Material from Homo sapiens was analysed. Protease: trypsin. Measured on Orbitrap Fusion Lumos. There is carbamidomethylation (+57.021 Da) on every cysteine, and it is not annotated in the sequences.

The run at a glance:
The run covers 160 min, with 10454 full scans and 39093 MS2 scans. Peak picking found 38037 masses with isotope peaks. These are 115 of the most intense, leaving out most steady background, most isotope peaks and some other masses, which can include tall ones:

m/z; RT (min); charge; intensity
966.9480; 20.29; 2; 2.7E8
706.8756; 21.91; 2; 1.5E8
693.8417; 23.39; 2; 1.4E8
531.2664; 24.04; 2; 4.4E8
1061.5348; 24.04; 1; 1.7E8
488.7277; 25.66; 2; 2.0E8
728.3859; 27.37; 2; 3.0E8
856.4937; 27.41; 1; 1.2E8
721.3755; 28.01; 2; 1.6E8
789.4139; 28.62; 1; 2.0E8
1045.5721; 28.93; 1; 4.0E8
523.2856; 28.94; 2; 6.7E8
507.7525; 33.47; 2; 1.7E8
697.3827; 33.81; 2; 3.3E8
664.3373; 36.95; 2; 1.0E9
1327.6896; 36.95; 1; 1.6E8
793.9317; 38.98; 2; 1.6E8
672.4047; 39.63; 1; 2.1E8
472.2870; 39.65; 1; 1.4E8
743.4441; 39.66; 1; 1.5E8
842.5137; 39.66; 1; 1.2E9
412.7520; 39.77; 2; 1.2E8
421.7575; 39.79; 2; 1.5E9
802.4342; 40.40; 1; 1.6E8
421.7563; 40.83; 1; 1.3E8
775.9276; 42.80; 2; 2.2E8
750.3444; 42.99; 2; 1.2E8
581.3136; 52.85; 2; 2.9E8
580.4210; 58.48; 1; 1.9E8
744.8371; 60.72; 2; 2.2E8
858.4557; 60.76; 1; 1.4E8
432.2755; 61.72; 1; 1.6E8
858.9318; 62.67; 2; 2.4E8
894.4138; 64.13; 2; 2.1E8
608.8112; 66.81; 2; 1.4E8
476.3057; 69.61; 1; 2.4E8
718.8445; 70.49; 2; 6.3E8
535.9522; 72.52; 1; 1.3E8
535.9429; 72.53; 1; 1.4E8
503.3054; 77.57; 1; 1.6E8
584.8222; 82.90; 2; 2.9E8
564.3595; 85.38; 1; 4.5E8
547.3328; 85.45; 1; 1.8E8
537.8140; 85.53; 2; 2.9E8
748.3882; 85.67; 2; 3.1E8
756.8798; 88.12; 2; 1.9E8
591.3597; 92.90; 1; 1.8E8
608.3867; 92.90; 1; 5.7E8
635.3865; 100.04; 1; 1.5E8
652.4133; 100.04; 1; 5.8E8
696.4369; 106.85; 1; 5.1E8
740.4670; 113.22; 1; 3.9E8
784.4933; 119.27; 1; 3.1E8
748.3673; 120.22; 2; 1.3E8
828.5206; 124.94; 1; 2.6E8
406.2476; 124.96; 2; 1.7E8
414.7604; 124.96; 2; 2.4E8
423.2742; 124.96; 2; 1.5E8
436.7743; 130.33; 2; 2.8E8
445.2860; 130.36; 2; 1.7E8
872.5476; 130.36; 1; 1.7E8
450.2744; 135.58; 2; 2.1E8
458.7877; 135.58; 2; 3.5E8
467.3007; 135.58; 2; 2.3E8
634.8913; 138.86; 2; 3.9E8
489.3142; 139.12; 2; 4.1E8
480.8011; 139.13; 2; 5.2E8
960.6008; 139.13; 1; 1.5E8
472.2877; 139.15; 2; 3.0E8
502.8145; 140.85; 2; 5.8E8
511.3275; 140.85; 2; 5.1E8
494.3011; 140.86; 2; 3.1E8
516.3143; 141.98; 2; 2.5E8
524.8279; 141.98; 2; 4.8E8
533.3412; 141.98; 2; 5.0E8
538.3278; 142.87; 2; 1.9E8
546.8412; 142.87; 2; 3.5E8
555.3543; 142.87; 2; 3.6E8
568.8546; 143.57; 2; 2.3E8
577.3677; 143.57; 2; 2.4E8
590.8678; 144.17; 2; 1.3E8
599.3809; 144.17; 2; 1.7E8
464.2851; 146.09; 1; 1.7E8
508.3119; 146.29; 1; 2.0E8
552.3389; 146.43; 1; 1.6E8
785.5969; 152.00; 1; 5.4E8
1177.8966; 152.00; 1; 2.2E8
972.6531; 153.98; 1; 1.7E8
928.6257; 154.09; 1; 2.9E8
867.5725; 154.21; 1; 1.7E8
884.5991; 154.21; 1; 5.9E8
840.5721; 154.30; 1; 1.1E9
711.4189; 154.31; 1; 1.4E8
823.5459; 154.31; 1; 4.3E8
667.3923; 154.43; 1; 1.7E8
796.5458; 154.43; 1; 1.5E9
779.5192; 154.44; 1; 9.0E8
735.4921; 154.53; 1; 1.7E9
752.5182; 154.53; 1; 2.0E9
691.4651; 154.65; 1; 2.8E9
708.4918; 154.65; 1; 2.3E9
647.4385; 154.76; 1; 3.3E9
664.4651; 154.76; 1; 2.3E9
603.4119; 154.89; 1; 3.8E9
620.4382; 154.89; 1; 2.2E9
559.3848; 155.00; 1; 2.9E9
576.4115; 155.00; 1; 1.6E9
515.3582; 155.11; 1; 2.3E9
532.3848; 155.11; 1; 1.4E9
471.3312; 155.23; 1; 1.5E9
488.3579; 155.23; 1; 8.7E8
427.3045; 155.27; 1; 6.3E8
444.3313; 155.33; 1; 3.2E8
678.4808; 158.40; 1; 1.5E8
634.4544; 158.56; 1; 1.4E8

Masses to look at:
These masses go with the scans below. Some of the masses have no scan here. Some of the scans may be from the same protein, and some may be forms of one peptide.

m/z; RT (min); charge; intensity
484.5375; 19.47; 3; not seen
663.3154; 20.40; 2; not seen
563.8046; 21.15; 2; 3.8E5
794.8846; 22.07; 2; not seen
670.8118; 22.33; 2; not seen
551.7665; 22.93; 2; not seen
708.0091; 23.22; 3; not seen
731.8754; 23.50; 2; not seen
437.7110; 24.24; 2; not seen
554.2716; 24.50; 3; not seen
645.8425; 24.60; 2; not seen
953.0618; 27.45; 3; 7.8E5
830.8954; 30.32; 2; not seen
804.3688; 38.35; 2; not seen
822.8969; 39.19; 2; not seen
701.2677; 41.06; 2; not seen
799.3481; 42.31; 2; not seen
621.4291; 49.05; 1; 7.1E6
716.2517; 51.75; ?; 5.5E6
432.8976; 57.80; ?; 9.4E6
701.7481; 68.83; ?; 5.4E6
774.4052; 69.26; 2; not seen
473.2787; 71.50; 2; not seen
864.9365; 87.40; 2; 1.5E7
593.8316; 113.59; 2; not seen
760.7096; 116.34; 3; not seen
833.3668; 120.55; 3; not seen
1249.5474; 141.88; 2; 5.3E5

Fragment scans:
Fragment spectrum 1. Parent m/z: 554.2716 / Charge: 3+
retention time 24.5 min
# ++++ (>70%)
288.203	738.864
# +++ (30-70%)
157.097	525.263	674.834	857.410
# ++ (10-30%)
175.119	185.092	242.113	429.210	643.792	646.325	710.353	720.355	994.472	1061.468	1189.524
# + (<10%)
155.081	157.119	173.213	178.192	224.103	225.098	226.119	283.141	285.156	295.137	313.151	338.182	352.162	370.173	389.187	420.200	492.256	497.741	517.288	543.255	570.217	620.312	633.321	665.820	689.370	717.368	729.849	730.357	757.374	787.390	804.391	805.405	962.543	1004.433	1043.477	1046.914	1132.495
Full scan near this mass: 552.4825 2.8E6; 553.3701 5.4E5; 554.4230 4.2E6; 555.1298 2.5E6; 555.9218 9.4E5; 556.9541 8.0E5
Proposed peptide: SPGAGPSLHHSTEDLR (prob. 99%)
From: Electrogenic sodium bicarbonate cotransporter 4 (SLC4A5, Q9BY07)
Fragment assignments:
  175.119 y1
  288.203 y2
  633.321 y5
  720.355 y6
  857.410 y7
  429.210 y7(2+)
  994.472 y8
  497.741 y8(2+)
  646.325 y11(2+)
  674.834 y12(2+)
  710.353 y13(2+)
  738.864 y14(2+)
  787.390 y15(2+)
  525.263 y15(3+)
  185.092 b2
  242.113 b3
  313.151 b4
  370.173 b5
  420.200 y7-H2O(2+)
  730.357 y14-NH3(2+)
  224.103 b3-H2O
  295.137 b4-H2O
  352.162 b5-H2O
  157.097 a2
  285.156 a4
  155.081 int(PG)
  225.098 int(HS)
  226.119 int(PGA)
  283.141 int(PGAG)
  338.182 int(SLH)

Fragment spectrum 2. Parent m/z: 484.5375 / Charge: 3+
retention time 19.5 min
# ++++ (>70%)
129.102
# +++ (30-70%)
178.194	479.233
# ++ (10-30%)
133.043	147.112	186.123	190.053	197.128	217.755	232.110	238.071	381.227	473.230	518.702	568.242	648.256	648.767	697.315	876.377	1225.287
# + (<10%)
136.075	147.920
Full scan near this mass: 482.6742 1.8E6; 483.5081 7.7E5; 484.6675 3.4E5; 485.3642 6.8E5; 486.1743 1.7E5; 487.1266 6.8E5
Proposed peptide: GVCVCGKCSCHK (prob. 90%)
From: Integrin beta-8 (ITGB8, P26012)
Fragment assignments:
  147.112 y1
  876.377 y7
  518.702 y8(2+)
  568.242 y9(2+)
  648.256 y10(2+)
  129.102 a2
  133.043 Imm-C(cam)

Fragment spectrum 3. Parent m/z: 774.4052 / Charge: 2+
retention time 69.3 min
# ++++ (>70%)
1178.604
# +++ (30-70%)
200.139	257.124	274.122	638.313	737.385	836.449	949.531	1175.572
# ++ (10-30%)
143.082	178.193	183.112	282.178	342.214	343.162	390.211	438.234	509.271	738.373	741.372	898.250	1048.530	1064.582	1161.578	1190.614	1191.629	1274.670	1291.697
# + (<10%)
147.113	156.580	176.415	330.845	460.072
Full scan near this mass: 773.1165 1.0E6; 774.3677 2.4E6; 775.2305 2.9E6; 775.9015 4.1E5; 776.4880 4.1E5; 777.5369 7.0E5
Proposed peptide: AANLNN[Deamidated]LVVEAYQK (prob. 65%); or AANLN[Deamidated]NLVVEAYQK (prob. 30%)
Localization is not certain.
From: Integrin beta-8 (ITGB8, P26012)
Fragment assignments for the first candidate:
  147.113 y1
  438.234 y3
  509.271 y4
  638.313 y5
  737.385 y6
  836.449 y7
  949.531 y8
  1178.604 y10
  1291.697 y11
  143.082 b2
  257.124 b3
  1161.578 y10-NH3
  1274.670 y11-NH3
  343.162 int(LNN[Deamidated])

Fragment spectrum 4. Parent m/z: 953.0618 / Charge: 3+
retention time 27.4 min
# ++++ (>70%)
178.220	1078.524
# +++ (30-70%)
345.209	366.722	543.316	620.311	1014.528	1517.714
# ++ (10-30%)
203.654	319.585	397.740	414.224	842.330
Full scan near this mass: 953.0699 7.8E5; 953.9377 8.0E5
Proposed peptide: GSGTEEANEDM[Oxidation]EEQQQPM[Oxidation]YQPTPTK (prob. 60%)
From: Large neutral amino acids transporter small subunit 2 (SLC7A8, Q9UHI5), if the peptide is right
Fragment assignments:
  345.209 y3
  543.316 y5
  1078.524 y9
  1014.528 y9-CH4SO

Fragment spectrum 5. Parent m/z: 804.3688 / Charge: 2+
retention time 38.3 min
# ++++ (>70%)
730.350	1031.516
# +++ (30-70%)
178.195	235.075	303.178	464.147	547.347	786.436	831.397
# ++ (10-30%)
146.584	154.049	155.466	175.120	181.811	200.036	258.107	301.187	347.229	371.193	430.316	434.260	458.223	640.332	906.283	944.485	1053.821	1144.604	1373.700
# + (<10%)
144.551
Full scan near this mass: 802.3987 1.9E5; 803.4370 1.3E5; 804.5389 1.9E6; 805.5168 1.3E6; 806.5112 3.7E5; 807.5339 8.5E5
Proposed peptide: SM[Oxidation]NDISLTPNTDQR (prob. 99%)
From: Electrogenic sodium bicarbonate cotransporter 4 (SLC4A5, Q9BY07)
Fragment assignments:
  175.120 y1
  303.178 y2
  730.350 y6
  831.397 y7
  944.485 y8
  1031.516 y9
  1144.604 y10
  235.075 b2
  464.147 b4

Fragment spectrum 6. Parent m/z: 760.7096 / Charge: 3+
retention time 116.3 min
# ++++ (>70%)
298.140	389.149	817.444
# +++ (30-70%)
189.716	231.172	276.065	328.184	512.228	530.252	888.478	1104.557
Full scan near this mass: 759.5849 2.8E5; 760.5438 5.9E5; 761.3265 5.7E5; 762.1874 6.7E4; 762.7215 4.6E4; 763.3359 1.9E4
Proposed peptide: DCLVLNQGYLSEAGASLVDQK (prob. 90%)
From: Phosphatidylinositol 4-kinase type 2-alpha (PI4K2A, Q9BTU6)
Fragment assignments:
  817.444 y8
  888.478 y9
  1104.557 y11
  276.065 b2
  389.149 b3

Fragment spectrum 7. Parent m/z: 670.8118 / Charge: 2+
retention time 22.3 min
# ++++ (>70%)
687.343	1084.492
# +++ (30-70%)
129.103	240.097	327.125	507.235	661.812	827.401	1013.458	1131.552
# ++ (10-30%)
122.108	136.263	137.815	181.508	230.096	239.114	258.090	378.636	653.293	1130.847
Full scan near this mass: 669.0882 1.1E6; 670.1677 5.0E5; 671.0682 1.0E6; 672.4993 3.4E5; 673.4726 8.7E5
Proposed peptide: QQAPGGDPDNSVR (prob. 90%)
From: Membrane-associated transporter protein (SLC45A2, Q9UMX9)
Fragment assignments:
  687.343 y6
  1013.458 y10
  507.235 y10(2+)
  1084.492 y11
  239.114 b2-H2O
  240.097 b2-NH3
  661.812 parent-H2O(2+)

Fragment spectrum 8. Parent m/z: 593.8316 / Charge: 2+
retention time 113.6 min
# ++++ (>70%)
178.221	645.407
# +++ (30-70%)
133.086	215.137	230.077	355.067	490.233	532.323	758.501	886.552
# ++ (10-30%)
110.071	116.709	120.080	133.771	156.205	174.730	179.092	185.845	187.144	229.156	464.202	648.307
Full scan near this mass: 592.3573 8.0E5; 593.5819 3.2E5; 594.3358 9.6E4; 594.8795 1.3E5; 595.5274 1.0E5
Proposed peptide: DGGAQLLFRPL (prob. 99%)
From: Anoctamin-10 (ANO10, Q9NW15)
Fragment assignments:
  229.156 y2
  532.323 y4
  645.407 y5
  758.501 y6
  886.552 y7
  230.077 b3
  120.080 Imm-F

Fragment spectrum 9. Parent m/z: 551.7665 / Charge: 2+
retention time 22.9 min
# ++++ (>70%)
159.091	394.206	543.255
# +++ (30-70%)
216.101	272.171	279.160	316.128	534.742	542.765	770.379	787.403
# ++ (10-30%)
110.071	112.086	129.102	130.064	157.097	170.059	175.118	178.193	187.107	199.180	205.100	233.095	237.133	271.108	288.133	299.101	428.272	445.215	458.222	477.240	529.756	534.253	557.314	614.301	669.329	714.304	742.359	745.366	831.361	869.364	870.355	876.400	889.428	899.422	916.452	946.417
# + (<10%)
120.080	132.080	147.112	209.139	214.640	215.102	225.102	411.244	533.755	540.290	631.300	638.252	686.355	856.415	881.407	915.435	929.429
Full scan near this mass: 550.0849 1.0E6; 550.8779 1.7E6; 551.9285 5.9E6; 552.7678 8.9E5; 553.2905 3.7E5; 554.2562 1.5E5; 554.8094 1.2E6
Proposed peptide: WETEERPR (prob. 99%)
From: Peroxiredoxin-4 (PRDX4, Q13162)
Fragment assignments:
  175.118 y1
  272.171 y2
  428.272 y3
  557.314 y4
  279.160 y4(2+)
  686.355 y5
  787.403 y6
  394.206 y6(2+)
  916.452 y7
  316.128 b2
  831.361 b6
  411.244 y3-NH3
  540.290 y4-NH3
  669.329 y5-NH3
  770.379 y6-NH3
  899.422 y7-NH3
  288.133 a2
  542.765 parent-H2O(2+)
  543.255 parent-NH3(2+)
  112.086 Imm-R-NH3
  159.091 Imm-W

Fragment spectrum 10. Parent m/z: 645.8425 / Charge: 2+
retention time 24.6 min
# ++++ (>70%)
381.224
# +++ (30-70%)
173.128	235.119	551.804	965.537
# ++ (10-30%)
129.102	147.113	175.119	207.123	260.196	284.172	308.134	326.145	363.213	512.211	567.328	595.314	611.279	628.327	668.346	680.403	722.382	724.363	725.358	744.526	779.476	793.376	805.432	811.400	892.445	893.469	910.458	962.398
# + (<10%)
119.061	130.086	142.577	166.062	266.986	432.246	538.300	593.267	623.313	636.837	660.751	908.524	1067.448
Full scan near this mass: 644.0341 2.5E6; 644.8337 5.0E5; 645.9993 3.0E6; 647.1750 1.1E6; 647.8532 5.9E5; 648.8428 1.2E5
Proposed peptide: TSHGEVISVPHK (prob. 99%)
From: Metaxin-1 (MTX1, Q13505)
Fragment assignments:
  147.113 y1
  284.172 y2
  381.224 y3
  567.328 y5
  680.403 y6
  779.476 y7
  908.524 y8
  965.537 y9
  551.804 y10(2+)
  595.314 y11(2+)
  326.145 b3
  512.211 b5
  611.279 b6
  724.363 b7
  811.400 b8
  910.458 b9
  129.102 y1-H2O
  130.086 y1-NH3
  363.213 y3-H2O
  308.134 b3-H2O
  593.267 b6-H2O
  793.376 b8-H2O
  892.445 b9-H2O
  636.837 parent-H2O(2+)
  207.123 int(PH-CO)
  235.119 int(PH)

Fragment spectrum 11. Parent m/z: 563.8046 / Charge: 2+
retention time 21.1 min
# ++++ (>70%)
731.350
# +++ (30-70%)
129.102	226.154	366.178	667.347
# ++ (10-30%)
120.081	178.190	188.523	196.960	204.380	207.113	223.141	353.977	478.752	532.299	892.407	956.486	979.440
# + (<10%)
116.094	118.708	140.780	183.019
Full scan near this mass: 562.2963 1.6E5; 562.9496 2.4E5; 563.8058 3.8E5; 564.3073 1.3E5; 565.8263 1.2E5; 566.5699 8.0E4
Proposed peptide: VAPKPPQM[Oxidation]SR (prob. 60%)
From: Stromal interaction molecule 1 (STIM1, Q13586), if the peptide is right
Fragment assignments:
  731.350 y6
  366.178 y6(2+)
  956.486 y8
  478.752 y8(2+)

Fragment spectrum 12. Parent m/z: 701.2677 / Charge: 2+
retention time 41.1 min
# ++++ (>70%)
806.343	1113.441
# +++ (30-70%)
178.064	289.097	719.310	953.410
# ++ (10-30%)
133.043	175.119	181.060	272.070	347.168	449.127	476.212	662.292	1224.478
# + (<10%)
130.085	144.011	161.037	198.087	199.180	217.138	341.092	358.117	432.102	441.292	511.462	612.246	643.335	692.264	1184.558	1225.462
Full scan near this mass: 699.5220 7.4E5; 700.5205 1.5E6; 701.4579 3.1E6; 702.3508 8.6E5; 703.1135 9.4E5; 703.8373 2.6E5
Proposed peptide: CQCFSGWEGDR (prob. 99%)
From: Integrin beta-8 (ITGB8, P26012)
Fragment assignments:
  175.119 y1
  347.168 y3
  476.212 y4
  662.292 y5
  719.310 y6
  806.343 y7
  953.410 y8
  1113.441 y9
  289.097 b2
  449.127 b3
  1224.478 y10-NH3
  612.246 y10-H2O(2+)
  272.070 b2-NH3
  432.102 b3-NH3
  133.043 a1
  692.264 parent-H2O(2+)

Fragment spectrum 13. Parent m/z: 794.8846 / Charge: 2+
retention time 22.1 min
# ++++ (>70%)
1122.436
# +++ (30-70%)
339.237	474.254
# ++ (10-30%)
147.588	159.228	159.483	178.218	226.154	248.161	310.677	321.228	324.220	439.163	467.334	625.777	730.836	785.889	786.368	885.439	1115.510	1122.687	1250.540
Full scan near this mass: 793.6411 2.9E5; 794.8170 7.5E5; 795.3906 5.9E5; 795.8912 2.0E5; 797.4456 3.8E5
Proposed peptide: KPLKPCCACPETK (prob. 99%)
From: Cytochrome c oxidase copper chaperone (COX17, Q14061)
Fragment assignments:
  248.161 y2
  474.254 y4
  1122.436 y9
  1250.540 y10
  625.777 y10(2+)
  730.836 y12(2+)
  226.154 b2
  339.237 b3
  467.334 b4
  1115.510 b9
  321.228 b3-H2O
  785.889 parent-H2O(2+)
  786.368 parent-NH3(2+)

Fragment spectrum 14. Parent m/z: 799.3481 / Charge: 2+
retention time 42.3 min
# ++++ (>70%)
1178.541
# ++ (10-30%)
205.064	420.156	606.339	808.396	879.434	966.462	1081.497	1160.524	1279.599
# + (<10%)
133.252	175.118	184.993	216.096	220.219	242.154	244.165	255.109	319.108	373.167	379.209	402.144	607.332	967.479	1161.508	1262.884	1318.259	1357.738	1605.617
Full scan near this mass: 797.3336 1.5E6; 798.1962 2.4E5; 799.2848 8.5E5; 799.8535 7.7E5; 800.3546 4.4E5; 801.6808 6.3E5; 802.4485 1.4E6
Proposed peptide: M[Oxidation]GNTPDSASDNLGFR (prob. 99%)
From: Inactive C-alpha-formylglycine-generating enzyme 2 (SUMF2, Q8NBJ7)
Fragment assignments:
  175.118 y1
  379.209 y3
  606.339 y5
  808.396 y7
  879.434 y8
  966.462 y9
  1081.497 y10
  1178.541 y11
  1279.599 y12
  205.064 b2
  319.108 b3
  420.156 b4
  1160.524 y11-H2O
  1161.508 y11-NH3
  255.109 b3-CH4SO
  402.144 b4-H2O
  216.096 int(NT)

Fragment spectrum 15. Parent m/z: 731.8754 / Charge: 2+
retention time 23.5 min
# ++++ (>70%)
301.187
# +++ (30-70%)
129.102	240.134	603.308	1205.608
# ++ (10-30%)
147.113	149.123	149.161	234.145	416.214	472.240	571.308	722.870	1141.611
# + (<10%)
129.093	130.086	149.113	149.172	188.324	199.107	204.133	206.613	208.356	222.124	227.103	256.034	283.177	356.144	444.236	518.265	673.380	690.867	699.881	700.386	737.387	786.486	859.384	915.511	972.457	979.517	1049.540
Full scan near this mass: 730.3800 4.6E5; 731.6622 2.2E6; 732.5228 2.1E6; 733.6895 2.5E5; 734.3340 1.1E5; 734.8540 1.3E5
Proposed peptide: EKPEEIKM[Oxidation]DISK (prob. 90%)
From: Integrin beta-8 (ITGB8, P26012)
Fragment assignments:
  147.113 y1
  234.145 y2
  737.387 y6
  979.517 y8
  1205.608 y10
  603.308 y10(2+)
  129.102 y1-H2O
  130.086 y1-NH3
  915.511 y8-CH4SO
  1141.611 y10-CH4SO
  571.308 y10-CH4SO(2+)
  240.134 b2-H2O
  699.881 parent-CH4SO(2+)
  722.870 parent-H2O(2+)
  356.144 int(PEE)
  518.265 int(EIKM[Oxidation])
  700.386 parent-CH4SO(2+) iso1

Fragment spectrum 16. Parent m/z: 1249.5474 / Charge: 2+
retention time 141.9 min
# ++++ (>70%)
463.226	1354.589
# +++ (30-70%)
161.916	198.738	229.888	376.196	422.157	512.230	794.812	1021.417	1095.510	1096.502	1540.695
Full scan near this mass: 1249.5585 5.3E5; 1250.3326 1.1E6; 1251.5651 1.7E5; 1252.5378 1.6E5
Proposed peptide: CLALGPECGWCVQEDFISGGSR (prob. 60%)
From: Integrin beta-8 (ITGB8, P26012), if the peptide is right
Fragment assignments:
  376.196 y4
  463.226 y5
  1095.510 y10
  1540.695 y13

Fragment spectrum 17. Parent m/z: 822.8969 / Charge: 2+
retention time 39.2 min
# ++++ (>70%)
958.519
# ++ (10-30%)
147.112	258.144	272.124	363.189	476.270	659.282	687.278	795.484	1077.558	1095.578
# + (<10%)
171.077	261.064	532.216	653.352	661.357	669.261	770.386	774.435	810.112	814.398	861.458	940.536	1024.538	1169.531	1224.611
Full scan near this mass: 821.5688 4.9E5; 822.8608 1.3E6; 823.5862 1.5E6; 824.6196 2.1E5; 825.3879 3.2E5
Proposed peptide: STTMEHPSLGQLSEK (prob. 99%)
From: Integrin beta-8 (ITGB8, P26012)
Fragment assignments:
  147.112 y1
  363.189 y3
  476.270 y4
  661.357 y6
  774.435 y7
  861.458 y8
  958.519 y9
  1095.578 y10
  1224.611 y11
  687.278 b6
  1169.531 b11
  258.144 y2-H2O
  1077.558 y10-H2O
  770.386 y14-H2O(2+)
  171.077 b2-H2O
  272.124 b3-H2O
  532.216 b5-H2O
  669.261 b6-H2O
  659.282 a6
  814.398 parent-NH3(2+)

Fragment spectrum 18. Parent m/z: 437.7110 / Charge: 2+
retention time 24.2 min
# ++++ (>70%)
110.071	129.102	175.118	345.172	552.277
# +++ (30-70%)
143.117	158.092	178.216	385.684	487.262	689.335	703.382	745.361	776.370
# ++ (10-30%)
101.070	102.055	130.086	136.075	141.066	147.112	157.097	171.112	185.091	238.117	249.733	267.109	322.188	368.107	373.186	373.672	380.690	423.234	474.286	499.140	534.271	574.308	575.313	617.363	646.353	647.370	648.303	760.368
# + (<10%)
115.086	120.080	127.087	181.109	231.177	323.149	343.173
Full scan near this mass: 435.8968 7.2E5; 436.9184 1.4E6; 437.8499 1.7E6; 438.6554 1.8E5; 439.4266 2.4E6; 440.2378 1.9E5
Proposed peptide: NAHETFR (prob. 99%)
From: Integrin beta-8 (ITGB8, P26012)
Fragment assignments:
  175.118 y1
  322.188 y2
  423.234 y3
  552.277 y4
  689.335 y5
  345.172 y5(2+)
  760.368 y6
  380.690 y6(2+)
  323.149 b3
  534.271 y4-H2O
  158.092 a2
  267.109 int(HE)
  102.055 Imm-E
  110.071 Imm-H
  120.080 Imm-F

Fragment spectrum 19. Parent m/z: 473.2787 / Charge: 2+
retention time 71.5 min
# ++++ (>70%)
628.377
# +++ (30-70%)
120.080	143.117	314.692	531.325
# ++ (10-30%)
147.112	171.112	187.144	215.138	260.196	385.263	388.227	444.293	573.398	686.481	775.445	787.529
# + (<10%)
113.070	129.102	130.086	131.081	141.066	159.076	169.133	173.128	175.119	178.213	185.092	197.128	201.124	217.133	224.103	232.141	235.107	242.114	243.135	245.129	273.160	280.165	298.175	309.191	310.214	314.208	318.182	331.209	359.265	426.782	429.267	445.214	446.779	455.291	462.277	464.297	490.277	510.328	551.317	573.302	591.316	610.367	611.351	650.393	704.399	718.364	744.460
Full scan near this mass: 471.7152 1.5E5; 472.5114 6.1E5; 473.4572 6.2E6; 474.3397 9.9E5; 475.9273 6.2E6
Proposed peptide: unknown

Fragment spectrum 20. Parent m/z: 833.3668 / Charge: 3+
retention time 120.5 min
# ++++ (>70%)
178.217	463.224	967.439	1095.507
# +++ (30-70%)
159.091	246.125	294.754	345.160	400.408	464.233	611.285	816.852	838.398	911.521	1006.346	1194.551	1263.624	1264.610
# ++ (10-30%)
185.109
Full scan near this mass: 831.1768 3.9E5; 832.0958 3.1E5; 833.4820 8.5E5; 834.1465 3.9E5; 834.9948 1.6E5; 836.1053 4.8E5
Proposed peptide: CLALGPECGWCVQEDFISGGSR (prob. 60%)
From: Integrin beta-8 (ITGB8, P26012), if the peptide is right
Fragment assignments:
  463.224 y5
  838.398 y8
  967.439 y9
  1095.507 y10
  345.160 b3
  246.125 a2
  159.091 Imm-W

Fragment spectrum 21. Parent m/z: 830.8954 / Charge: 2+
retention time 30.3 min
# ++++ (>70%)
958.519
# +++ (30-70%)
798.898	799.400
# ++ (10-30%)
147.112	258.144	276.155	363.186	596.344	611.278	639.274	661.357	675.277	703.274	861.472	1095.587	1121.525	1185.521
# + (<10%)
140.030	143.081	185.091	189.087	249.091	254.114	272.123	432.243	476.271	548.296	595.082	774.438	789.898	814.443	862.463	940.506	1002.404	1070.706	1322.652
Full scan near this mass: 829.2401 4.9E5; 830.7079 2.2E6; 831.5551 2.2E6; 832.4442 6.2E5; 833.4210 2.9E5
Relative to scan 17, this peptide measures about 16.00 Da heavier. Shared peaks include that scan's y1, y3, y4, y6, y7, y8, y9 and y10. Shifted by that mass: scan 17's b6 to 703.274, b11 to 1185.521.
Proposed peptide: STTM[Oxidation]EHPSLGQLSEK (prob. 99%)
From: Integrin beta-8 (ITGB8, P26012)
Fragment assignments:
  147.112 y1
  276.155 y2
  363.186 y3
  476.271 y4
  661.357 y6
  774.438 y7
  861.472 y8
  958.519 y9
  1095.587 y10
  548.296 y10(2+)
  189.087 b2
  703.274 b6
  1185.521 b11
  258.144 y2-H2O
  940.506 y9-H2O
  272.123 b3-H2O
  639.274 b6-CH4SO
  1121.525 b11-CH4SO
  675.277 a6
  798.898 parent-CH4SO(2+)
  185.091 int(PS)
  249.091 int(TM[Oxidation])
  596.344 int(PSLGQL)
  799.400 parent-CH4SO(2+) iso1

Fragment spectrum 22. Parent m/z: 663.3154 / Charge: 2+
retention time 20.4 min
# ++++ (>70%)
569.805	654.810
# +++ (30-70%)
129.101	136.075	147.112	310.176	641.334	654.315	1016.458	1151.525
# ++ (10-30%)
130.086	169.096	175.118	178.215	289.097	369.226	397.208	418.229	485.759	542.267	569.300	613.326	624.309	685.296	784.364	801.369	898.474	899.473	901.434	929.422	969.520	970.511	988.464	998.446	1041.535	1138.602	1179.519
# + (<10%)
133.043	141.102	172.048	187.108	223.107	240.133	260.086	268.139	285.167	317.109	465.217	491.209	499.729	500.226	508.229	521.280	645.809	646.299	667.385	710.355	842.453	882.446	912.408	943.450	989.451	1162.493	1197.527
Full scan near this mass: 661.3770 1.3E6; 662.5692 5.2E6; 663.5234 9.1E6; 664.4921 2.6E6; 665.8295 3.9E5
Proposed peptide: QRQEVCQSYK (prob. 99%)
From: Annexin A6 (ANXA6, P08133)
Fragment assignments:
  147.112 y1
  310.176 y2
  397.208 y3
  685.296 y5
  784.364 y6
  285.167 b2
  542.267 b4
  641.334 b5
  801.369 b6
  929.422 b7
  465.217 b7(2+)
  1016.458 b8
  1179.519 b9
  129.101 y1-H2O
  130.086 y1-NH3
  268.139 b2-NH3
  624.309 b5-NH3
  998.446 b8-H2O
  499.729 b8-H2O(2+)
  1162.493 b9-NH3
  901.434 a7
  988.464 a8
  1151.525 a9
  654.315 parent-H2O(2+)
  289.097 int(CQ)
  133.043 Imm-C(cam)
  136.075 Imm-Y
  500.226 b8-H2O(2+) iso1

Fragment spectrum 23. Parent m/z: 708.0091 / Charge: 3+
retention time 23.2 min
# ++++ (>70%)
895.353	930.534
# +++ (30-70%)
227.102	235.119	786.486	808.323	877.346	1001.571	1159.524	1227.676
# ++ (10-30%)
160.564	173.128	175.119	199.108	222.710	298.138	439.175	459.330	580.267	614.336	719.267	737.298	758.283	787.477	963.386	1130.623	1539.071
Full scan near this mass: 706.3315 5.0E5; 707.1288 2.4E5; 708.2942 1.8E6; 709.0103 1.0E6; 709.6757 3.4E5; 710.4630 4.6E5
Proposed peptide: HPGGGESDASPEAGSGGGGVALKK (prob. 90%)
From: Large neutral amino acids transporter small subunit 2 (SLC7A8, Q9UHI5)
Fragment assignments:
  459.330 y4
  786.486 y9
  930.534 y11
  1001.571 y12
  1130.623 y13
  1227.676 y14
  614.336 y14(2+)
  235.119 b2
  737.298 b8
  808.323 b9
  895.353 b10
  719.267 b8-H2O
  877.346 b10-H2O
  439.175 b10-H2O(2+)
  199.108 int(PE-CO)
  227.102 int(PE)
  298.138 int(PEA)

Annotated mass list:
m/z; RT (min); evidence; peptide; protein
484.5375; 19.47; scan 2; GVCVCGKCSCHK; ITGB8
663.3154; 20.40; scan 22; QRQEVCQSYK; ANXA6
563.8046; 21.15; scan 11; VAPKPPQM[Oxidation]SR (uncertain); STIM1, if the peptide is right
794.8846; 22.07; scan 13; KPLKPCCACPETK; COX17
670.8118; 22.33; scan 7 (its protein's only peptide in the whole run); QQAPGGDPDNSVR; SLC45A2 (rests on one peptide)
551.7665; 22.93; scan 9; WETEERPR; PRDX4
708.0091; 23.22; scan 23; HPGGGESDASPEAGSGGGGVALKK; SLC7A8
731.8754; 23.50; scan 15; EKPEEIKM[Oxidation]DISK; ITGB8
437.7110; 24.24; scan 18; NAHETFR; ITGB8
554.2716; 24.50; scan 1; SPGAGPSLHHSTEDLR; SLC4A5
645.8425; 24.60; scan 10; TSHGEVISVPHK; MTX1
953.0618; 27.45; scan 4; GSGTEEANEDM[Oxidation]EEQQQPM[Oxidation]YQPTPTK (uncertain); SLC7A8, if the peptide is right
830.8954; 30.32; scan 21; STTM[Oxidation]EHPSLGQLSEK; ITGB8
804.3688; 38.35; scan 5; SM[Oxidation]NDISLTPNTDQR; SLC4A5
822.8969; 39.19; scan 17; STTMEHPSLGQLSEK; ITGB8
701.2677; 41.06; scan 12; CQCFSGWEGDR; ITGB8
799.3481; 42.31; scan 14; M[Oxidation]GNTPDSASDNLGFR; SUMF2
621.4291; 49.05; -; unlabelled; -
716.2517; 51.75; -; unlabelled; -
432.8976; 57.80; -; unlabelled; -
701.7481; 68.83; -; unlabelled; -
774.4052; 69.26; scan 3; AANLNN[Deamidated]LVVEAYQK (site uncertain); ITGB8
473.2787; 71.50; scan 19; unlabelled; -
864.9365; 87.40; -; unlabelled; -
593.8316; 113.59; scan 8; DGGAQLLFRPL; ANO10
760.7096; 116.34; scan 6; DCLVLNQGYLSEAGASLVDQK; PI4K2A
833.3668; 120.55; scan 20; CLALGPECGWCVQEDFISGGSR (uncertain); ITGB8, if the peptide is right
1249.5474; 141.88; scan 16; CLALGPECGWCVQEDFISGGSR (uncertain); ITGB8, if the peptide is right

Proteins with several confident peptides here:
- Scans 1 and 5: 2 peptides of Electrogenic sodium bicarbonate cotransporter 4 (SLC4A5, Q9BY07). These scans cover residues 245-260 and 277-290 of its 1137 residues.
- Scans 2, 3, 12, 15, 17, 18 and 21: 6 peptides of Integrin beta-8 (ITGB8, P26012). These scans cover residues 317-331, 370-383, 524-535, 572-582, 747-758 and 760-766 of its 769 residues. Scans 16 and 20 may belong here too.